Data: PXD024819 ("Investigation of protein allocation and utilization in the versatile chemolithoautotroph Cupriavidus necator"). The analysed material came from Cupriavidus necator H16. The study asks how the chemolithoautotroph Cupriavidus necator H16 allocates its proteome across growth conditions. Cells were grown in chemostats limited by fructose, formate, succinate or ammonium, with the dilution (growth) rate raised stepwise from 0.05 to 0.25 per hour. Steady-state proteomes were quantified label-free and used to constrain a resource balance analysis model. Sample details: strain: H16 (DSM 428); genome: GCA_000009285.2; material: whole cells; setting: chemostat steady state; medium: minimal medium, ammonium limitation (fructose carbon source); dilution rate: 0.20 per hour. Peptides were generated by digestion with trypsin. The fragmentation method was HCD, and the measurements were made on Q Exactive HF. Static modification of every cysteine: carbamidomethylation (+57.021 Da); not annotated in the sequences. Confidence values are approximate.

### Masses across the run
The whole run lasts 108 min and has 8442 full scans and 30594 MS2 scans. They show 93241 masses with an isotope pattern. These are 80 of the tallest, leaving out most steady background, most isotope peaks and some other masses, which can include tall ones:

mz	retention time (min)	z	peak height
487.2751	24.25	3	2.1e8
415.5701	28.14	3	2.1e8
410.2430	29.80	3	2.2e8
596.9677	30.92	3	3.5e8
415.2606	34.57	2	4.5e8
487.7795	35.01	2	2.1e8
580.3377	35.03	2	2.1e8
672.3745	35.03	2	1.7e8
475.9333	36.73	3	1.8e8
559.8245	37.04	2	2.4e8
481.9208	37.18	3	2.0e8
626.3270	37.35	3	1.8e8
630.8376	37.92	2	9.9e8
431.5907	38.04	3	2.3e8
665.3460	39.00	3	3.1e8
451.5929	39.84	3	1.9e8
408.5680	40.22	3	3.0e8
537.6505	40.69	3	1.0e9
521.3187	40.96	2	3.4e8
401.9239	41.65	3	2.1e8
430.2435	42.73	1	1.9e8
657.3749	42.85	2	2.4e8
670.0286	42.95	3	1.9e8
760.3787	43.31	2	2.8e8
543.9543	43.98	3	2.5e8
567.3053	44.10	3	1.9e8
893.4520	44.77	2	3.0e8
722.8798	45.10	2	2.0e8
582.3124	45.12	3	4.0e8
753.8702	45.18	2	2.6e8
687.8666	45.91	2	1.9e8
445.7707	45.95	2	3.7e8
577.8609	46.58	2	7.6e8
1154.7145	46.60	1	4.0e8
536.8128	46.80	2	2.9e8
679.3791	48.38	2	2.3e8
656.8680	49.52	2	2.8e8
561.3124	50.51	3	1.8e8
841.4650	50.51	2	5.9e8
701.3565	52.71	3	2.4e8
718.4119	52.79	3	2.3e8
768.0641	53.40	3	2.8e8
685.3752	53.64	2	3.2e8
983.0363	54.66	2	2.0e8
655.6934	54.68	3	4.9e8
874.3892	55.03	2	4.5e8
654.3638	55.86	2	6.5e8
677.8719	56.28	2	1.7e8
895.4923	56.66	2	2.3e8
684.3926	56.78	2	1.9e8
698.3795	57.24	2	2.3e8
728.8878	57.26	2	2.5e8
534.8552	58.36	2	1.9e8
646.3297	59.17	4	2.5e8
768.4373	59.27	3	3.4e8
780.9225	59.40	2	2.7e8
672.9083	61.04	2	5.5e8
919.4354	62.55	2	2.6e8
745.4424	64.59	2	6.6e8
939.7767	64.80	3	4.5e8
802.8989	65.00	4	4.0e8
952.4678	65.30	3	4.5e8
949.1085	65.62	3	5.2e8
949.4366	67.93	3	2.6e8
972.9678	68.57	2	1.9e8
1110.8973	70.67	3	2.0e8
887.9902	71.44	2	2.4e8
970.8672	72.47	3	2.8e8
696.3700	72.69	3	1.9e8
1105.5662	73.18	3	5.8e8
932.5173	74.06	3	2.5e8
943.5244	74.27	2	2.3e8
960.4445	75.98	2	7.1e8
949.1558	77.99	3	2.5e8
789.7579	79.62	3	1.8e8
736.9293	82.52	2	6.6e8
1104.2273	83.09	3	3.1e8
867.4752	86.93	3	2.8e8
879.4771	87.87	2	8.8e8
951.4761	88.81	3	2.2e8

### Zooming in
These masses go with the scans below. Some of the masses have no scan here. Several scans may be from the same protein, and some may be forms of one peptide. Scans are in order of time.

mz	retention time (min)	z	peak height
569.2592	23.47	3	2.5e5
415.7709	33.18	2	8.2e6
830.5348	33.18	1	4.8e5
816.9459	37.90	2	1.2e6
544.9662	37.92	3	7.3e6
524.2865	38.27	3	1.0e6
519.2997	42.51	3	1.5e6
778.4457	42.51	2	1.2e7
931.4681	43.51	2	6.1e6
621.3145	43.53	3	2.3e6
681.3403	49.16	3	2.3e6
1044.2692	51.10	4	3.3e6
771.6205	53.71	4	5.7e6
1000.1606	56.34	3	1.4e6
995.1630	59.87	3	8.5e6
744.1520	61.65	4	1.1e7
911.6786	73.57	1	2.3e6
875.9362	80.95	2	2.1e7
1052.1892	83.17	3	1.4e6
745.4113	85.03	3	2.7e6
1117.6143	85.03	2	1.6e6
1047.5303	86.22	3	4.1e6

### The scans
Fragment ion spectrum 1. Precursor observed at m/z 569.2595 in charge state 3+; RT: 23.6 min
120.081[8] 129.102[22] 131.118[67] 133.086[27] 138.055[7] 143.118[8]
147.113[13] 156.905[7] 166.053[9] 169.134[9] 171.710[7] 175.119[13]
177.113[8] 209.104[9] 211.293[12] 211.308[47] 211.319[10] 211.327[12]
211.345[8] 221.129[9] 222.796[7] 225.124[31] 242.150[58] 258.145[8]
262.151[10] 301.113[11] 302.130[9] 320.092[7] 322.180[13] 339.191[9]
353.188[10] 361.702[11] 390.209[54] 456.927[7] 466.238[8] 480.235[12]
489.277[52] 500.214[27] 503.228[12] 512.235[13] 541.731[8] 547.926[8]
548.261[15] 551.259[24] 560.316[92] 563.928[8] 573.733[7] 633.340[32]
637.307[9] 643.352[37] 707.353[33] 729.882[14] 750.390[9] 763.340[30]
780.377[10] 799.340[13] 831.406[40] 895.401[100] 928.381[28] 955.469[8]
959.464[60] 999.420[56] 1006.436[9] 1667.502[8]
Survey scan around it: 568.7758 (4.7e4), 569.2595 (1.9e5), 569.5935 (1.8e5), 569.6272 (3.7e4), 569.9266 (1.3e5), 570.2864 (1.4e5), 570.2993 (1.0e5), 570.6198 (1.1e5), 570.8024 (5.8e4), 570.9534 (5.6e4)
Possible sequences:
* SGIAHSMDEAM(ox)AVQSR - 0.99
Source protein: Carbamoyl phosphate synthase large chain (carB2, Q0K8Y0)
Matched peaks: y5+ (560.316); internal GIA (242.150); b10+ (999.420); y3+ (390.209); y4+ (489.277); y6-CH4SO+ (643.352); y6+ (707.353); b9+ (928.381); b10++ (500.214); precursor-CH4SO+++ isotope (548.261); y1+ (175.119); b8+ (799.340); y2+ (262.151); b5+ (466.238); b3+ (258.145); precursor-CH4SO+++ (547.926); b11++ (573.733)

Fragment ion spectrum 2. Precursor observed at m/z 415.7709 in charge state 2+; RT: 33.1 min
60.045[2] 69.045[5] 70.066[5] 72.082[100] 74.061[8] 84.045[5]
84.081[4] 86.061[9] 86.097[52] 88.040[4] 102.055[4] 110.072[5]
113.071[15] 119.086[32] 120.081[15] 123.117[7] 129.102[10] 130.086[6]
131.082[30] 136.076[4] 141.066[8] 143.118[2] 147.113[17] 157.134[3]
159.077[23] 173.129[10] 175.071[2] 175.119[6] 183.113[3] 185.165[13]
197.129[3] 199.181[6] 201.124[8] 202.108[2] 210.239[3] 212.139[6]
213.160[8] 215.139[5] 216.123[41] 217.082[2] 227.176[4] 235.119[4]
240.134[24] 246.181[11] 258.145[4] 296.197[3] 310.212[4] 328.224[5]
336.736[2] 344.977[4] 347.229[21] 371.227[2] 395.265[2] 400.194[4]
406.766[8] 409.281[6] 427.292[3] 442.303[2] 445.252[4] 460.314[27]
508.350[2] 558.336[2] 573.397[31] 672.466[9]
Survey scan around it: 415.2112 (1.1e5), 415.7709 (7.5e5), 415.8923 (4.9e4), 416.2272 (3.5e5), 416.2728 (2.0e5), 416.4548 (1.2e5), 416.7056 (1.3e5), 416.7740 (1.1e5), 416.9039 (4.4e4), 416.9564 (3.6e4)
Possible sequences:
* GTVLITVK - 0.99
Source protein: Carbamoyl phosphate synthase large chain (carB2, Q0K8Y0)
Matched peaks: imm V (72.082); imm L/I (86.097); y5+ (573.397); a2+ (131.082); y4+ (460.314); b3-H2O+ (240.134); b2+ (159.077); y3+ (347.229); y1+ (147.113); internal VL-CO (185.165); y2+ (246.181); internal TV-CO (173.129); y1-H2O+ (129.102); y6+ (672.466); internal TV (201.124); internal VL (213.160); b2-H2O+ (141.066); imm T (74.061); precursor-H2O++ (406.766); internal LI-CO (199.181); y1-NH3+ (130.086); internal IT (215.139); y6-NH3++ (328.224); imm K-NH3 (84.081); internal LI (227.176); b3+ (258.145); internal TVLI (427.292); internal IT-H2O (197.129); internal TV-H2O (183.113); y6++ (336.736); y4-H2O+ (442.303); b4+ (371.227)

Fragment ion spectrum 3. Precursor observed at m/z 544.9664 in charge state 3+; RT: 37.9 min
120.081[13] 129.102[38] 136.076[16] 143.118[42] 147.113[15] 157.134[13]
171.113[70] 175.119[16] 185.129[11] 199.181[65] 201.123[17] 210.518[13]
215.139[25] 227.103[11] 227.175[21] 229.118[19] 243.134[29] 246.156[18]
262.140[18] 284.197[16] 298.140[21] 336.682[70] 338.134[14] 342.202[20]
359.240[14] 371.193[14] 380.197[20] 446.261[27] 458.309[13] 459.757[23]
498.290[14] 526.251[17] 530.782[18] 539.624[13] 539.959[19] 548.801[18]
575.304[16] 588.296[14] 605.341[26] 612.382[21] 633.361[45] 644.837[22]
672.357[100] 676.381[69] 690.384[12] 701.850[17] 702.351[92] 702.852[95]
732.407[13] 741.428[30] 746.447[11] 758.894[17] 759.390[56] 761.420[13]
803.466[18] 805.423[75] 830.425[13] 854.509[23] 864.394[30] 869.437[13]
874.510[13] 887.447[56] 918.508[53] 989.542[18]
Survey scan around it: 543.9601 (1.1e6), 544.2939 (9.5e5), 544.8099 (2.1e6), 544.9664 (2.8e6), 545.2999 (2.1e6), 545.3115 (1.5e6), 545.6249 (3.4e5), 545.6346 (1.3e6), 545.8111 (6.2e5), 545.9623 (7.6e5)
Possible sequences:
* YKVELIGASPEAIDK - 0.99
Source protein: Carbamoyl phosphate synthase large chain (carB2, Q0K8Y0)
Matched peaks: y6+ (672.357); y6++ (336.682); y9+ (887.447); y7+ (759.390); b5+ (633.361); y1-H2O+ (129.102); y4+ (446.261); internal PEA (298.140); y7++ (380.197); internal VEL (342.202); y11-NH3++ (548.801); y2+ (262.140); b7+ (803.466); internal PEAID (526.251); y5+ (575.304); imm Y (136.076); y1+ (147.113); y7-H2O++ (371.193); b8+ (874.510); y8+ (830.425); y9-H2O+ (869.437); b6+ (746.447)
Probable second peptide in the scan: VALEAM(ox)VLAR, 2+, precursor 544.81. Ions: b2+ (171.113); y1+ (175.119); y2+ (246.156); b3+ (284.197); y3+ (359.240); y4+ (458.309); y5+ (605.341); y6+ (676.381); y7+ (805.423); y8+ (918.508); y9+ (989.542)

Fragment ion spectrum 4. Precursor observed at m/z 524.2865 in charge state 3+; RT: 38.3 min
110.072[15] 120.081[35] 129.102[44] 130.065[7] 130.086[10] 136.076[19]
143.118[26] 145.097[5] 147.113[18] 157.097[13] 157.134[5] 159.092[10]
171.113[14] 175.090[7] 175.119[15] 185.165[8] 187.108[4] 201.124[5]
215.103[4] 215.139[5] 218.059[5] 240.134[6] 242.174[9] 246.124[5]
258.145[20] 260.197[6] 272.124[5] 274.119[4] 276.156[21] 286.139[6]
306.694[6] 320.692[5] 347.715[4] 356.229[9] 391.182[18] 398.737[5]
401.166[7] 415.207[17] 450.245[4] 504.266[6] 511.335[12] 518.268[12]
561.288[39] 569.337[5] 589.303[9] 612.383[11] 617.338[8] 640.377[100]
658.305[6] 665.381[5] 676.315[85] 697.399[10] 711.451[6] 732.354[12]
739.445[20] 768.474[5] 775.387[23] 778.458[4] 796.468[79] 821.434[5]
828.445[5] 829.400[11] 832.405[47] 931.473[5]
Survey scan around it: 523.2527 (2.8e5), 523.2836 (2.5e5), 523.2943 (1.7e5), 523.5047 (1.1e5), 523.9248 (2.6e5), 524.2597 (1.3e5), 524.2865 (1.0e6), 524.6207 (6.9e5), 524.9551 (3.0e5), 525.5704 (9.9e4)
Possible sequences:
* ALRGLEVGVDGLDEK - 0.99
Source protein: Carbamoyl phosphate synthase large chain (carB2, Q0K8Y0)
Matched peaks: b6+ (640.377); y6+ (676.315); b8+ (796.468); y8+ (832.405); y1-H2O+ (129.102); y5+ (561.288); internal GL-CO (143.118); y7+ (775.387); y2+ (276.156); b7+ (739.445); y2-H2O+ (258.145); y1+ (147.113); y3+ (391.182); internal GL (171.113); internal VG (157.097); b5+ (511.335); a6+ (612.383); y1-NH3+ (130.086); internal DGLD (401.166); y6-H2O+ (658.305); internal EVG (286.139); a7+ (711.451); y4+ (504.266); a8+ (768.474); a2+ (157.134); internal GVD (272.124); b8++ (398.737); b6++ (320.692); y9+ (931.473); internal VD-CO (187.108); b8-H2O+ (778.458); internal VD (215.103)

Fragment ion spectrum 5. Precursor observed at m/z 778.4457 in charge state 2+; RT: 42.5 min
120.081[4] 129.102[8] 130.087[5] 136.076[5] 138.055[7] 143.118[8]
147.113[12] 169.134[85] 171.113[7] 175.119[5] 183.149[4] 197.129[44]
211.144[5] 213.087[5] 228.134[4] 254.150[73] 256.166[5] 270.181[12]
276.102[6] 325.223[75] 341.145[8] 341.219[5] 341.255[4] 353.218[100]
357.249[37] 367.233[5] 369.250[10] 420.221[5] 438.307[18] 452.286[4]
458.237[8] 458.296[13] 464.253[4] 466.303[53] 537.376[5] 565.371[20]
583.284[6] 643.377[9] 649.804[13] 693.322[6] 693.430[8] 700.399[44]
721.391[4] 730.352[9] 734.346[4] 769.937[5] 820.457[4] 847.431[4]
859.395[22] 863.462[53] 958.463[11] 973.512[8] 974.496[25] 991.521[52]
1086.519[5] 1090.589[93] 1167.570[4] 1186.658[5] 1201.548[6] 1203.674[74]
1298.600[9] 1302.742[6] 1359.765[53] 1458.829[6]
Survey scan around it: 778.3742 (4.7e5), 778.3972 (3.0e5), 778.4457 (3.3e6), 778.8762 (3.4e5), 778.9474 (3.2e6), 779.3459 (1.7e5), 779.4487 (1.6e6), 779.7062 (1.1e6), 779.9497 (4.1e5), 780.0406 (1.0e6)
Possible sequences:
* PVGVIVQYGGQTPLK - 0.99
Source protein: Carbamoyl phosphate synthase large chain (carB2, Q0K8Y0)
Matched peaks: b4+ (353.218); y10+ (1090.589); a2+ (169.134); a4+ (325.223); y11+ (1203.674); b3+ (254.150); y8+ (863.462); y13+ (1359.765); b5+ (466.303); y9+ (991.521); b2+ (197.129); y7+ (700.399); y3+ (357.249); y9-NH3+ (974.496); b6+ (565.371); a5+ (438.307); y4+ (458.296); internal GVI (270.181); y1+ (147.113); internal VGVI (369.250); y6+ (643.377); b7+ (693.430); y1-H2O+ (129.102); y9-H2O+ (973.512); y12+ (1302.742); y14+ (1458.829); internal VGV (256.166); internal PL (211.144); imm Y (136.076); precursor-NH3++ (769.937); internal IVQ (341.219); y1-NH3+ (130.087); a6+ (537.376); y11-NH3+ (1186.658); internal PL-CO (183.149); internal VQ (228.134)

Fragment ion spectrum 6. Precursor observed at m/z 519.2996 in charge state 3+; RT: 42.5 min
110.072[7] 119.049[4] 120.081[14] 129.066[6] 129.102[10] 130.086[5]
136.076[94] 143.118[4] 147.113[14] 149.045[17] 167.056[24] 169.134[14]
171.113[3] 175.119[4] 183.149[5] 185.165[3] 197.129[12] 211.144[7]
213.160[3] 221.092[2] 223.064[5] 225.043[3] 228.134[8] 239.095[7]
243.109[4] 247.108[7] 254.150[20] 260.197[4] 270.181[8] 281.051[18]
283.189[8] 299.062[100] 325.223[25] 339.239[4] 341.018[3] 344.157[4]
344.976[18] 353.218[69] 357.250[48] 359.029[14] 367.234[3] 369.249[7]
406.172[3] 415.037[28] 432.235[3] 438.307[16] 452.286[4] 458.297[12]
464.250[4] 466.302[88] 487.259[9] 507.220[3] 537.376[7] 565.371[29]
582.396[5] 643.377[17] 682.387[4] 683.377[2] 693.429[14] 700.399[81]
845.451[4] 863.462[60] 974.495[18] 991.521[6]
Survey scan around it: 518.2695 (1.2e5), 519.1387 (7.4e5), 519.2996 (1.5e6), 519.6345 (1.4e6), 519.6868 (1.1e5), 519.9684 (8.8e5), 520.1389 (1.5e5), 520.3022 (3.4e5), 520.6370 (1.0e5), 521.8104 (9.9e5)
Same neutral mass as scan 5, at another charge and at about the same time. Shared peaks include that scan's b7+, y1+, y3+, y4+, y6+, y7+, y8+ and y9+.
Possible sequences:
* PVGVIVQYGGQTPLK - 0.99
Source protein: Carbamoyl phosphate synthase large chain (carB2, Q0K8Y0)
Matched peaks: imm Y (136.076); b5+ (466.302); y7+ (700.399); b4+ (353.218); y8+ (863.462); y3+ (357.250); b6+ (565.371); a4+ (325.223); b3+ (254.150); y9-NH3+ (974.495); y6+ (643.377); a5+ (438.307); b7+ (693.429); y1+ (147.113); a2+ (169.134); y4+ (458.297); b2+ (197.129); y1-H2O+ (129.102); y9-H2O++ (487.259); internal VQ (228.134); internal GVI (270.181); internal VGVI (369.249); internal PL (211.144); a6+ (537.376); y9+ (991.521); y1-NH3+ (130.086); internal PL-CO (183.149); y2+ (260.197); internal GGQT (344.157); y3-H2O+ (339.239); y7-H2O+ (682.387); y8-H2O+ (845.451); internal GGQ (243.109); y8++ (432.235); internal VI (213.160); internal QYGG (406.172); internal VI-CO (185.165); internal YG (221.092); y7-NH3+ (683.377)

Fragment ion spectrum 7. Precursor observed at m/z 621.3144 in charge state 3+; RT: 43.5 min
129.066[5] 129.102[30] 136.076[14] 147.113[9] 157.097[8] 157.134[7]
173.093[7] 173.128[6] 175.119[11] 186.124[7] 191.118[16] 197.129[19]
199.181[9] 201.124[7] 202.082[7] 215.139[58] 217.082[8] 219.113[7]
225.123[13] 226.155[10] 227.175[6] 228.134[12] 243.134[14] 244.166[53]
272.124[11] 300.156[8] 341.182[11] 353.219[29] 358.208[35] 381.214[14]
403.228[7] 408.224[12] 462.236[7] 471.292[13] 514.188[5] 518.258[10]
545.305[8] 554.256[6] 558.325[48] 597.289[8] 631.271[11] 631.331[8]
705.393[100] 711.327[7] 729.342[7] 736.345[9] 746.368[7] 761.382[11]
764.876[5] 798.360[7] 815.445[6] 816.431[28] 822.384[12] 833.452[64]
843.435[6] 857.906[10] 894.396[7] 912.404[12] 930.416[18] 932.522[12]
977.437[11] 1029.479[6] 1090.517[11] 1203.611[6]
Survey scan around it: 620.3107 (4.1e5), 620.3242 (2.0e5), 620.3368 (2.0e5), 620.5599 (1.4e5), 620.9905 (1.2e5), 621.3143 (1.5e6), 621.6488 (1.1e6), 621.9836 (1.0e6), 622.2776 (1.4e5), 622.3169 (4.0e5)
Possible sequences:
* EIGVDTGGSNVQFSINPK - 0.99
Source protein: Carbamoyl phosphate synthase large chain (carB2, Q0K8Y0)
Matched peaks: y6+ (705.393); y7+ (833.452); a2+ (215.139); y2+ (244.166); y5+ (558.325); y3+ (358.208); y1-H2O+ (129.102); y7-NH3+ (816.431); b10+ (930.416); b4-H2O+ (381.214); b2+ (243.134); b2-H2O+ (225.123); y4+ (471.292); y8+ (932.522); b10-H2O+ (912.404); internal VQ (228.134); y7-H2O++ (408.224); y3-NH3+ (341.182); internal GVD (272.124); y2-H2O+ (226.155); y1+ (147.113); b6-H2O+ (597.289); internal DT (217.082); b3+ (300.156); internal GV (157.097); b9-H2O+ (798.360); internal SI (201.124); internal SN (202.082); b8+ (729.342); internal VQFS (462.236); b8-H2O+ (711.327); y7-H2O+ (815.445); b11+ (1029.479); internal SI-CO (173.128)

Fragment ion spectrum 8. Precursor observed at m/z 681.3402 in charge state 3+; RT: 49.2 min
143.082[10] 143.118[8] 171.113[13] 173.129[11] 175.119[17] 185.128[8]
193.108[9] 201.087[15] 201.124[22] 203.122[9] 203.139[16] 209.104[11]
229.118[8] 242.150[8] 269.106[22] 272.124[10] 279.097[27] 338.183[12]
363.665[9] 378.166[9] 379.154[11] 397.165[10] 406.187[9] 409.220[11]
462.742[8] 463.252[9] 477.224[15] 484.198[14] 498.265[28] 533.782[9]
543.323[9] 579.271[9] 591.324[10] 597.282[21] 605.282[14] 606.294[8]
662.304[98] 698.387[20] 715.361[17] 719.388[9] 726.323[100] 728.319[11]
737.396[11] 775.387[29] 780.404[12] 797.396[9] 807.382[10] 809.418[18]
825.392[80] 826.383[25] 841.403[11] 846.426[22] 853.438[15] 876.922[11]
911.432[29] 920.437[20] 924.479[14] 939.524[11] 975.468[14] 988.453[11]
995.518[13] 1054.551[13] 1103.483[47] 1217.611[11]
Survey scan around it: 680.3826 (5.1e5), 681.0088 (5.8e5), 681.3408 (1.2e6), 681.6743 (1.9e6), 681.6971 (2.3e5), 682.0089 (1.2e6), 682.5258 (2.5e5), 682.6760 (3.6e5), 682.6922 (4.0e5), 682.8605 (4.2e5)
Possible sequences:
* HMQSLEVYDLQSLHASLA - 0.99
Source protein: Carbamoyl phosphate synthase large chain (carB2, Q0K8Y0)
Matched peaks: b6+ (726.323); b7+ (825.392); b9+ (1103.483); b16-H2O++ (911.432); y5+ (498.265); internal YD (279.097); b2+ (269.106); internal SL (201.124); b5+ (597.282); b16++ (920.437); y7+ (698.387); y8-NH3+ (809.418); y2+ (203.139); b4+ (484.198); y10+ (1054.551); internal SLH (338.183); b15++ (876.922); internal SLHA (409.220); b3-H2O+ (379.154); internal HA (209.104); b14++ (841.403); y9+ (939.524); b8+ (988.453); y11+ (1217.611); internal SL-CO (173.129); b3+ (397.165); b7-H2O+ (807.382); internal VYD (378.166); b6++ (363.665); b5-H2O+ (579.271); a7+ (797.396); y2-H2O+ (185.128); internal LQ (242.150); internal EV (229.118)

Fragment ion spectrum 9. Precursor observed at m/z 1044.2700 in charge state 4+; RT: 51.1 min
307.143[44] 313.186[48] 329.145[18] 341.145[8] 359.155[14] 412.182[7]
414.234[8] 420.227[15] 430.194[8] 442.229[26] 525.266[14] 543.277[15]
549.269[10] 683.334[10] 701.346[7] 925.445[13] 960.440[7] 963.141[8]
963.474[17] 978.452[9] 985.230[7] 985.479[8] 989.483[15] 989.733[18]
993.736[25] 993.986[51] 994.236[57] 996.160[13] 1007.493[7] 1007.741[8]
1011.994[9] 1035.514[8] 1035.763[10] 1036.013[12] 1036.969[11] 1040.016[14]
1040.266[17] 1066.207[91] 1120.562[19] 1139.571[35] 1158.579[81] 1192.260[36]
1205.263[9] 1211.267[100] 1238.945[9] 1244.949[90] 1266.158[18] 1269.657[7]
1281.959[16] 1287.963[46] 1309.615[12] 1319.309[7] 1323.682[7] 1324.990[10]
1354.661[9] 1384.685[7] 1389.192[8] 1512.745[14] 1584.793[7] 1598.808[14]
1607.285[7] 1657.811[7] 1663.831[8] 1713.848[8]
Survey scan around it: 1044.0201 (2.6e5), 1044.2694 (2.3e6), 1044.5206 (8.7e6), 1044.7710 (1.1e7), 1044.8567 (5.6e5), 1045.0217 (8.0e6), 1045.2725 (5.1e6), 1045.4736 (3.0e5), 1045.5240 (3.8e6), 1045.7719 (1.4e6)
Possible sequences:
* IAQETGTGGYPIVIRPSFTLGGSGGGIAYNREEFEEICK - 0.90
Source protein: Carbamoyl phosphate synthase large chain (carB2, Q0K8Y0)
Matched peaks: y34+++ (1211.267); y29+++ (1066.207); y35+++ (1244.949); y32+++ (1158.579); b3+ (313.186); y36+++ (1287.963); y2+ (307.143); y33+++ (1192.260); y31+++ (1139.571); b4+ (442.229); y30+++ (1120.562); internal AQE (329.145); y26+++ isotope (963.474); precursor-NH3++++ isotope (1040.266); y3+ (420.227); b5+ (543.277); y29++ (1598.808); b5-H2O+ (525.266); internal QET (359.155); precursor-NH3++++ (1040.016); y25+++ (925.445); y27+++ (996.160); y24++ (1309.615); y19++ (1036.969); b7-H2O+ (683.334); y4+ (549.269); b10+ (978.452); internal QET-H2O (341.145); y26+++ (963.141); internal AQET (430.194); a4+ (414.234); b10-H2O+ (960.440); b13-H2O+ (1269.657); b7+ (701.346)

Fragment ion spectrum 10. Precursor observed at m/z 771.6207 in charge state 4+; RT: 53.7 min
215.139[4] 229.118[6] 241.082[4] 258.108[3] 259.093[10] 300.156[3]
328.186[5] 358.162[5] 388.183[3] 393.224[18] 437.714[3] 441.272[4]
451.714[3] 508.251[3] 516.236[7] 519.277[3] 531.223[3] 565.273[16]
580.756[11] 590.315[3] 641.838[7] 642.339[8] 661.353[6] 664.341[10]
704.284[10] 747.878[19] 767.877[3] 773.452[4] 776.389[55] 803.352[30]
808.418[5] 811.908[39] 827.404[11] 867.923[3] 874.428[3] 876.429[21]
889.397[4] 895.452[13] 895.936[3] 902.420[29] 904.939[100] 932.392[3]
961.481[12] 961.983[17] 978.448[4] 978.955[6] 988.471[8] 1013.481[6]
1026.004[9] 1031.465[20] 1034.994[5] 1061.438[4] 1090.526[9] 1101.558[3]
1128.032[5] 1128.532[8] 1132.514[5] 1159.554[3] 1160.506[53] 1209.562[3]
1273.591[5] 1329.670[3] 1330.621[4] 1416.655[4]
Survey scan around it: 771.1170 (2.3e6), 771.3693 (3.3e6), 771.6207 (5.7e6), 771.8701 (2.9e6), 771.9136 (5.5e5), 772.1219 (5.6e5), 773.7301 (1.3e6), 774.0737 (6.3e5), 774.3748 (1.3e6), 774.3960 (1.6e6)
Possible sequences:
* STDRDEVVEEIGEAGPDRIWYVGDAFR at M+2 - 0.99
Source protein: Carbamoyl phosphate synthase large chain (carB2, Q0K8Y0)
Matched peaks: y16++ (904.939); y13++ (776.389); b10+ (1160.506); y14++ (811.908); b7+ (803.352); b8+ (902.420); y15++ (876.429); b9+ (1031.465); y12++ (747.878); y3+ (393.224); y17++ isotope (961.983); y5+ (565.273); y17++ (961.481); y7+ (827.404); b10++ (580.756); b6+ (704.284); y6+ (664.341); internal EE (259.093); y19++ (1090.526); y18++ (1026.004); b20++ isotope (1128.532); y10++ isotope (642.339); y10++ (641.838); b9++ (516.236); internal EV (229.118); b18++ isotope (978.955); y8+ (1013.481); b19++ (1034.994); b20++ (1128.032); internal VEE (358.162); b11+ (1273.591); a10+ (1132.514); internal EVV (328.186); b18++ (978.448); internal EE-H2O (241.082); b12+ (1330.621); a8+ (874.428); b8++ (451.714); b21++ (1209.562); internal EIG (300.156); y16-H2O++ (895.936); y15-NH3++ (867.923); y4+ (508.251); internal GEA (258.108); y13-NH3++ (767.877)

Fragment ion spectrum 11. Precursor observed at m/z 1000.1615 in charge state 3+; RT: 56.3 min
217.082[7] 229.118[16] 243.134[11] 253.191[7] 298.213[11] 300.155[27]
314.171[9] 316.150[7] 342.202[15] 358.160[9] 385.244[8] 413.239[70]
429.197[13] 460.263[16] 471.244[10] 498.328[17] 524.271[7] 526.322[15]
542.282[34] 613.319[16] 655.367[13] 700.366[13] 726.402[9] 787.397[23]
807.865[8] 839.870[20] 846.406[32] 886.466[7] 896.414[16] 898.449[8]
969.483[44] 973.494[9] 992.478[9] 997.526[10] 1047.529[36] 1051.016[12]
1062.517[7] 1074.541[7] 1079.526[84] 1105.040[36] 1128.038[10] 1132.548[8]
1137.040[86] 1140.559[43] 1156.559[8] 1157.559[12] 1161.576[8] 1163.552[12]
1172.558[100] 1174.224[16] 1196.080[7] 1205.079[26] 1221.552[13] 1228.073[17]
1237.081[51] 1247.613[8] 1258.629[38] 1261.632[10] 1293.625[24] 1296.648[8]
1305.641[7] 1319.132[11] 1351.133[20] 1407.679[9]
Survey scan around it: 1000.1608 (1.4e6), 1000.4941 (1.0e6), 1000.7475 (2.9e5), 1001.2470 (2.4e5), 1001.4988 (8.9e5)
Possible sequences:
* LALDLEAN(deam)GVPIIGTSPDM(ox)IDAAEDRER - 0.99
Source protein: Carbamoyl phosphate synthase large chain (carB2, Q0K8Y0)
Matched peaks: y22++ (1172.558); y21++ (1137.040); y20++ (1079.526); b4+ (413.239); y23++ (1237.081); y22-CH4SO++ (1140.559); y21-CH4SO++ (1105.040); y20-CH4SO++ (1047.529); y7+ (846.406); internal ALD (300.155); y23-CH4SO++ (1205.079); y24++ (1293.625); y15++ (839.870); y25++ (1351.133); y23-H2O++ (1228.073); a5+ (498.328); internal LD (229.118); y3+ (460.263); y16++ (896.414); internal LDL (342.202); b5+ (526.322); internal DLEA (429.197); b6+ (655.367); y10+ (1221.552); y19++ (1051.016); y10-CH4SO+ (1157.559); y22-H2O++ (1163.552); internal LE (243.134); y25-CH4SO++ (1319.132); b3+ (298.213); internal LDLE (471.244); b10+ (997.526); y21-H2O++ (1128.038); b7+ (726.402); internal DLE (358.160); internal LEA (314.171); y26++ (1407.679); y18-H2O++ (992.478); a4+ (385.244); b9+ (898.449)

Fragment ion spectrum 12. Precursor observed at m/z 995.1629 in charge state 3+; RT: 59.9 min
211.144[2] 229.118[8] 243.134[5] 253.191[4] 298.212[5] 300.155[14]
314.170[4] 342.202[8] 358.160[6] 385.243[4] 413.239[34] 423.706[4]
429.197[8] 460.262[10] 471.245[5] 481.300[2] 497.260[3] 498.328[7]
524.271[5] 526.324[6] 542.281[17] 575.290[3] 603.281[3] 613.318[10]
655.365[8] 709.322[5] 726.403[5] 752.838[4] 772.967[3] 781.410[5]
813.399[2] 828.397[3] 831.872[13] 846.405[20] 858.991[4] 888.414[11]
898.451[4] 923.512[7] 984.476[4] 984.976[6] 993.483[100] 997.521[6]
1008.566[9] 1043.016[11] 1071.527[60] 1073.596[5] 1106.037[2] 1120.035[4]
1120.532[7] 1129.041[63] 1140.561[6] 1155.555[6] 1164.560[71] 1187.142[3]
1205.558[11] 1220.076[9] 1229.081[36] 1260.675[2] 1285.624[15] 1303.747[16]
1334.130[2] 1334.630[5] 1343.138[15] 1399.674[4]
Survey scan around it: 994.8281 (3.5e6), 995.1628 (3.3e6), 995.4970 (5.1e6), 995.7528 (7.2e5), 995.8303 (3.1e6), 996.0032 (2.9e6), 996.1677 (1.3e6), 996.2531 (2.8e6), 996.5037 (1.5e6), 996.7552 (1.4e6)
Possible sequences:
* LALDLEAN(deam)GVPIIGTSPDMIDAAEDRER at M+1 - 0.90
Source protein: Carbamoyl phosphate synthase large chain (carB2, Q0K8Y0)
Matched peaks: y18++ (993.483); y22++ (1164.560); y21++ (1129.041); y20++ (1071.527); y23++ (1229.081); b4+ (413.239); y7+ (846.405); y24++ (1285.624); y25++ (1343.138); internal ALD (300.155); y15++ (831.872); y19++ (1043.016); y16++ (888.414); y10+ (1205.558); y3+ (460.262); y23-H2O++ (1220.076); internal LDL (342.202); internal LD (229.118); internal DLEA (429.197); b6+ (655.365); y21-NH3++ (1120.532); a5+ (498.328); b5+ (526.324); y18-NH3++ (984.976); internal DLE (358.160); b10+ (997.521); y22-H2O++ (1155.555); b7+ (726.403); b3+ (298.212); internal LDLE (471.245); y25-NH3++ (1334.630); internal LE (243.134); y12++ (709.322); b9+ (898.451); y13++ (752.838); internal LEA (314.170); y21-H2O++ (1120.035); a4+ (385.243); y26++ (1399.674); y18-H2O++ (984.476); y7++ (423.706); y10++ (603.281); y7-H2O+ (828.397); y4+ (575.290); internal PI (211.144); y25-H2O++ (1334.130)

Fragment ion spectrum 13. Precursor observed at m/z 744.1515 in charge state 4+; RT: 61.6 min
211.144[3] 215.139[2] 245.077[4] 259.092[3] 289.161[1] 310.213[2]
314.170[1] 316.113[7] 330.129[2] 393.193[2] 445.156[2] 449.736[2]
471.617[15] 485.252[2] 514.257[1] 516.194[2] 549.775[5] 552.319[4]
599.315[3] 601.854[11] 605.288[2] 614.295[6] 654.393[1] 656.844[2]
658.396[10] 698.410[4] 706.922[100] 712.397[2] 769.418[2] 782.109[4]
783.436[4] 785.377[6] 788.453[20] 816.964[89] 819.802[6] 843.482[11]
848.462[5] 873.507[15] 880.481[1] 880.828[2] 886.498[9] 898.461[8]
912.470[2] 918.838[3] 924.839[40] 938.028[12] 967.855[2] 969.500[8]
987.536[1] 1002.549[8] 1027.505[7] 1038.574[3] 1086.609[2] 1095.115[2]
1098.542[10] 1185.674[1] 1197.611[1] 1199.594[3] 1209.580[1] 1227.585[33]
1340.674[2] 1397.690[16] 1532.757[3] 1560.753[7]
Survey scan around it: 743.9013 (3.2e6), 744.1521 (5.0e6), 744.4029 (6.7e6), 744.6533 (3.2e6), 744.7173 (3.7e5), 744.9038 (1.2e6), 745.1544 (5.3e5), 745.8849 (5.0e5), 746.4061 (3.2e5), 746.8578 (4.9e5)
Possible sequences:
* AEDEALRLAEEIGYPLVVRPSYVLGGR at M+1 - 0.99
Source protein: Carbamoyl phosphate synthase large chain (carB2, Q0K8Y0)
Matched peaks: y13++ (706.922); y15++ (816.964); y25+++ (924.839); b11+ (1227.585); y14++ (788.453); b13+ (1397.690); y16++ (873.507); y13+++ (471.617); y17++ (938.028); y23+++ (843.482); y11++ (601.854); y12++ (658.396); b10+ (1098.542); y24+++ (886.498); b9+ (969.500); y18++ (1002.549); b8+ (898.461); b3+ (316.113); b14+ (1560.753); b7+ (785.377); y22+++ (819.802); b11++ (614.295); y8+ (848.462); b10++ (549.775); y10++ (552.319); internal ED (245.077); y13-NH3++ (698.410); y21+++ (782.109); internal EE (259.092); internal PL (211.144); a11+ (1199.594); a14+ (1532.757); y26+++ (967.855); y10-NH3+ (1086.609); b5+ (516.194); b7++ (393.193); b12+ (1340.674); b8++ (449.736); b11-H2O++ (605.288); b9++ (485.252); b4+ (445.156); internal PLV (310.213); internal AEE (330.129); y3+ (289.161); y9-NH3+ (987.536); b11-H2O+ (1209.580); internal EAL (314.170); y11-NH3+ (1185.674)

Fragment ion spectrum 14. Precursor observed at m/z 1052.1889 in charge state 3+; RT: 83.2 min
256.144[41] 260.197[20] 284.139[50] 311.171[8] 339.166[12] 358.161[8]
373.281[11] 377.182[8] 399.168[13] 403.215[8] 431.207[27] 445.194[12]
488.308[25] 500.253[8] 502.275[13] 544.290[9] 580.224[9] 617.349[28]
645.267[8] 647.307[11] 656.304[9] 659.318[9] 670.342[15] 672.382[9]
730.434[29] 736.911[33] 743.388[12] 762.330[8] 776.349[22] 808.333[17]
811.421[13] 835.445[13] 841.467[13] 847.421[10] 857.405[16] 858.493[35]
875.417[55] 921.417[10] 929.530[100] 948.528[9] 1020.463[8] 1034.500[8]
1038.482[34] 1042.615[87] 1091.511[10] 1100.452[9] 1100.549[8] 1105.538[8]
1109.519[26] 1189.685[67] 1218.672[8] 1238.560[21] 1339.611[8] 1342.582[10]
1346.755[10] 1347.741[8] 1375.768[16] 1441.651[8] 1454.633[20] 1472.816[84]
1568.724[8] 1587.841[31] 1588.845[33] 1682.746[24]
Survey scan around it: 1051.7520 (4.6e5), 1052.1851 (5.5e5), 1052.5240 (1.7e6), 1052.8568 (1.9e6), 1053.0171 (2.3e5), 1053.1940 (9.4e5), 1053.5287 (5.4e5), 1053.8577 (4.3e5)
Possible sequences:
* LGM(ox)SLEEVYAETDIDPWFLAQIEDIIK - 0.99
Source protein: Carbamoyl phosphate synthase large chain (carB2, Q0K8Y0)
Matched peaks: y8+ (929.530); y9+ (1042.615); y12+ (1472.816); y10+ (1189.685); b8+ (875.417); internal PW (284.139); internal PW-CO (256.144); y7+ (858.493); b9+ (1038.482); y12++ (736.911); y13+ isotope (1588.845); y13+ (1587.841); y6+ (730.434); y5+ (617.349); internal PWF (431.207); b10+ (1109.519); y4+ (488.308); b15+ (1682.746); b7+ (776.349); b11+ (1238.560); b13+ (1454.633); y2+ (260.197); y11+ (1375.768); b8-H2O+ (857.405); y7-NH3+ (841.467); internal DPW (399.168); b8-CH4SO+ (811.421); internal TDID (445.194); internal PWFLAQ (743.388); y3+ (373.281); b6+ (647.307); b10-H2O+ (1091.511); a8+ (847.421); internal PWFL (544.290); internal EEV (358.161); b9-H2O+ (1020.463); b5-H2O+ (500.253); b12+ (1339.611)

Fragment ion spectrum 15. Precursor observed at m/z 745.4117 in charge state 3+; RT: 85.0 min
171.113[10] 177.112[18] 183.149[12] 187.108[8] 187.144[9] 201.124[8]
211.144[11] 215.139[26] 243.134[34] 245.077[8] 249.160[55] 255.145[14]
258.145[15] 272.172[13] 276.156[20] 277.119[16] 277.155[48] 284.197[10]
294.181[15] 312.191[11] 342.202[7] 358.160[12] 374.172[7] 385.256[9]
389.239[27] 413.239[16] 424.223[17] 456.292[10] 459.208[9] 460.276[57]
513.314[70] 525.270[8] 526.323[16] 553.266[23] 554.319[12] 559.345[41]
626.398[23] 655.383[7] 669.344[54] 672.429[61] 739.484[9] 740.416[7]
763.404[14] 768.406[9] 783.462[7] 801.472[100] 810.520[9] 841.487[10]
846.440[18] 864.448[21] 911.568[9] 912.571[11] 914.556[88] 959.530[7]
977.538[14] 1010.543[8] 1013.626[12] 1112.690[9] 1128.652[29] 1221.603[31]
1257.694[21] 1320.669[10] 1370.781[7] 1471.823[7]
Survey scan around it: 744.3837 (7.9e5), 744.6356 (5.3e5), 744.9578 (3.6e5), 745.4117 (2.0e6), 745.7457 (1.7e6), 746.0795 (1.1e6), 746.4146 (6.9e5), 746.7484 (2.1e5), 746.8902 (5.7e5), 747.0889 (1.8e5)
Possible sequences:
* LYFEPLTLEDVLEIVALEK - 0.99
Source protein: Carbamoyl phosphate synthase large chain (carB2, Q0K8Y0)
Matched peaks: y7+ (801.472); y8+ (914.556); y6+ (672.429); y4+ (460.276); a2+ (249.160); internal PLTLED (669.344); b2+ (277.155); y5+ (559.345); internal LE (243.134); b10+ (1221.603); y10+ (1128.652); y3+ (389.239); internal LT (215.139); b4+ (553.266); y11+ (1257.694); b7+ (864.448); y2+ (276.156); b7-H2O+ (846.440); b3+ (424.223); internal FE (277.119); internal EIVA (413.239); y2-H2O+ (258.145); internal PLT-H2O (294.181); b8+ (977.538); b6+ (763.404); internal LED (358.160); y9+ (1013.626); internal PLTLE (554.319); internal PL-CO (183.149); internal PL (211.144); internal PLT (312.191); b11+ (1320.669); internal VA (171.113); y15++ (841.487); internal IVA (284.197); internal LT-CO (187.144); internal TLED (459.208); internal ED (245.077); a4+ (525.270); internal VLE (342.202); y7-H2O+ (783.462); internal FEP (374.172); y13+ (1471.823); y12+ (1370.781); b8-H2O+ (959.530)

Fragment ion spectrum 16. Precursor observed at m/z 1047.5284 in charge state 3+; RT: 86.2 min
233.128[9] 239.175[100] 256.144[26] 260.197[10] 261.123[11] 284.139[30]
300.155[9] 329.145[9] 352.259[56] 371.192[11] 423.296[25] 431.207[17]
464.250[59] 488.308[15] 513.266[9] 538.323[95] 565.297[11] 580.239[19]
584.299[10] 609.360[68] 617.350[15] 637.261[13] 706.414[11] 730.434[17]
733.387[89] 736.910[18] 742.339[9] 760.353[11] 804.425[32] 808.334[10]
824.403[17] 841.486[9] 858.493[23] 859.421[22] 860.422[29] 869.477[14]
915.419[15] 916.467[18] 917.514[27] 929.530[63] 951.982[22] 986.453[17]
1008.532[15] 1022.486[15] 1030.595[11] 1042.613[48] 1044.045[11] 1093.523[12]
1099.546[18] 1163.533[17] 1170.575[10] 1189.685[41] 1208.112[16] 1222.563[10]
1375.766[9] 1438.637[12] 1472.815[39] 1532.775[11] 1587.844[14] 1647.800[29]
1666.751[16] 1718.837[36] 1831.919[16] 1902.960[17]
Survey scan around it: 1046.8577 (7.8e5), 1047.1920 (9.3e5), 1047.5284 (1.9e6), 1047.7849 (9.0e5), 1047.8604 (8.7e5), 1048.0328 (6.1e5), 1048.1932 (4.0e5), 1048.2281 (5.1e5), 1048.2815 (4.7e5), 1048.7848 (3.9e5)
Possible sequences:
* LGMSLEEVYAETDIDPWFLAQIEDIIK at M+2 - 0.99
Source protein: Carbamoyl phosphate synthase large chain (carB2, Q0K8Y0)
Matched peaks: y8+ (929.530); y9+ (1042.613); y10+ (1189.685); y12+ (1472.815); b3-H2O+ (284.139); b8+ isotope (860.422); y7+ (858.493); b8+ (859.421); y12++ (736.910); internal PWF (431.207); y6+ (730.434); b15+ (1666.751); y4+ (488.308); y5+ (617.350); b9+ (1022.486); y13+ (1587.844); b13+ (1438.637); b10+ (1093.523); b7+ (760.353); internal QIE (371.192); b11+ (1222.563); y2+ (260.197); b7-H2O+ (742.339); y11+ (1375.766)

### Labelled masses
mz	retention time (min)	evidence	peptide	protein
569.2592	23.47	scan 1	SGIAHSMDEAM(ox)AVQSR	carB2
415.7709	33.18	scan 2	GTVLITVK	carB2
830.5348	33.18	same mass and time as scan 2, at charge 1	GTVLITVK	carB2
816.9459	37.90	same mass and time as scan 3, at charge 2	YKVELIGASPEAIDK	carB2
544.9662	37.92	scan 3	YKVELIGASPEAIDK	carB2
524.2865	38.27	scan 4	ALRGLEVGVDGLDEK	carB2
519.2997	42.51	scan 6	PVGVIVQYGGQTPLK	carB2
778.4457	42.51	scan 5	PVGVIVQYGGQTPLK	carB2
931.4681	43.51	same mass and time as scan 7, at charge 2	EIGVDTGGSNVQFSINPK	carB2
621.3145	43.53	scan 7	EIGVDTGGSNVQFSINPK	carB2
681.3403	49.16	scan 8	HMQSLEVYDLQSLHASLA	carB2
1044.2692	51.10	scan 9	IAQETGTGGYPIVIRPSFTLGGSGGGIAYNREEFEEICK	carB2
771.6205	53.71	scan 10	STDRDEVVEEIGEAGPDRIWYVGDAFR at M+2	carB2
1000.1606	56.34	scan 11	LALDLEAN(deam)GVPIIGTSPDM(ox)IDAAEDRER	carB2
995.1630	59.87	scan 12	LALDLEAN(deam)GVPIIGTSPDMIDAAEDRER at M+1	carB2
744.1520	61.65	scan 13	AEDEALRLAEEIGYPLVVRPSYVLGGR at M+1	carB2
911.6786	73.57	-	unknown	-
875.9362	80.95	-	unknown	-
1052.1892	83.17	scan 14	LGM(ox)SLEEVYAETDIDPWFLAQIEDIIK	carB2
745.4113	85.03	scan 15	LYFEPLTLEDVLEIVALEK	carB2
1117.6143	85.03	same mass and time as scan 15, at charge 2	LYFEPLTLEDVLEIVALEK	carB2
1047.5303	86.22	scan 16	LGMSLEEVYAETDIDPWFLAQIEDIIK at M+2	carB2

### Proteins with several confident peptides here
- Scans 1, 2, 3, 4, 5, 6, 7, 8, 9, 10, 11, 12, 13, 14, 15 and 16: 13 peptides of Carbamoyl phosphate synthase large chain (carB2, Q0K8Y0). These scans cover residues 111-125, 146-200, 281-298, 405-473, 620-681, 701-727, 951-958 and 1065-1082 of its 1082 residues.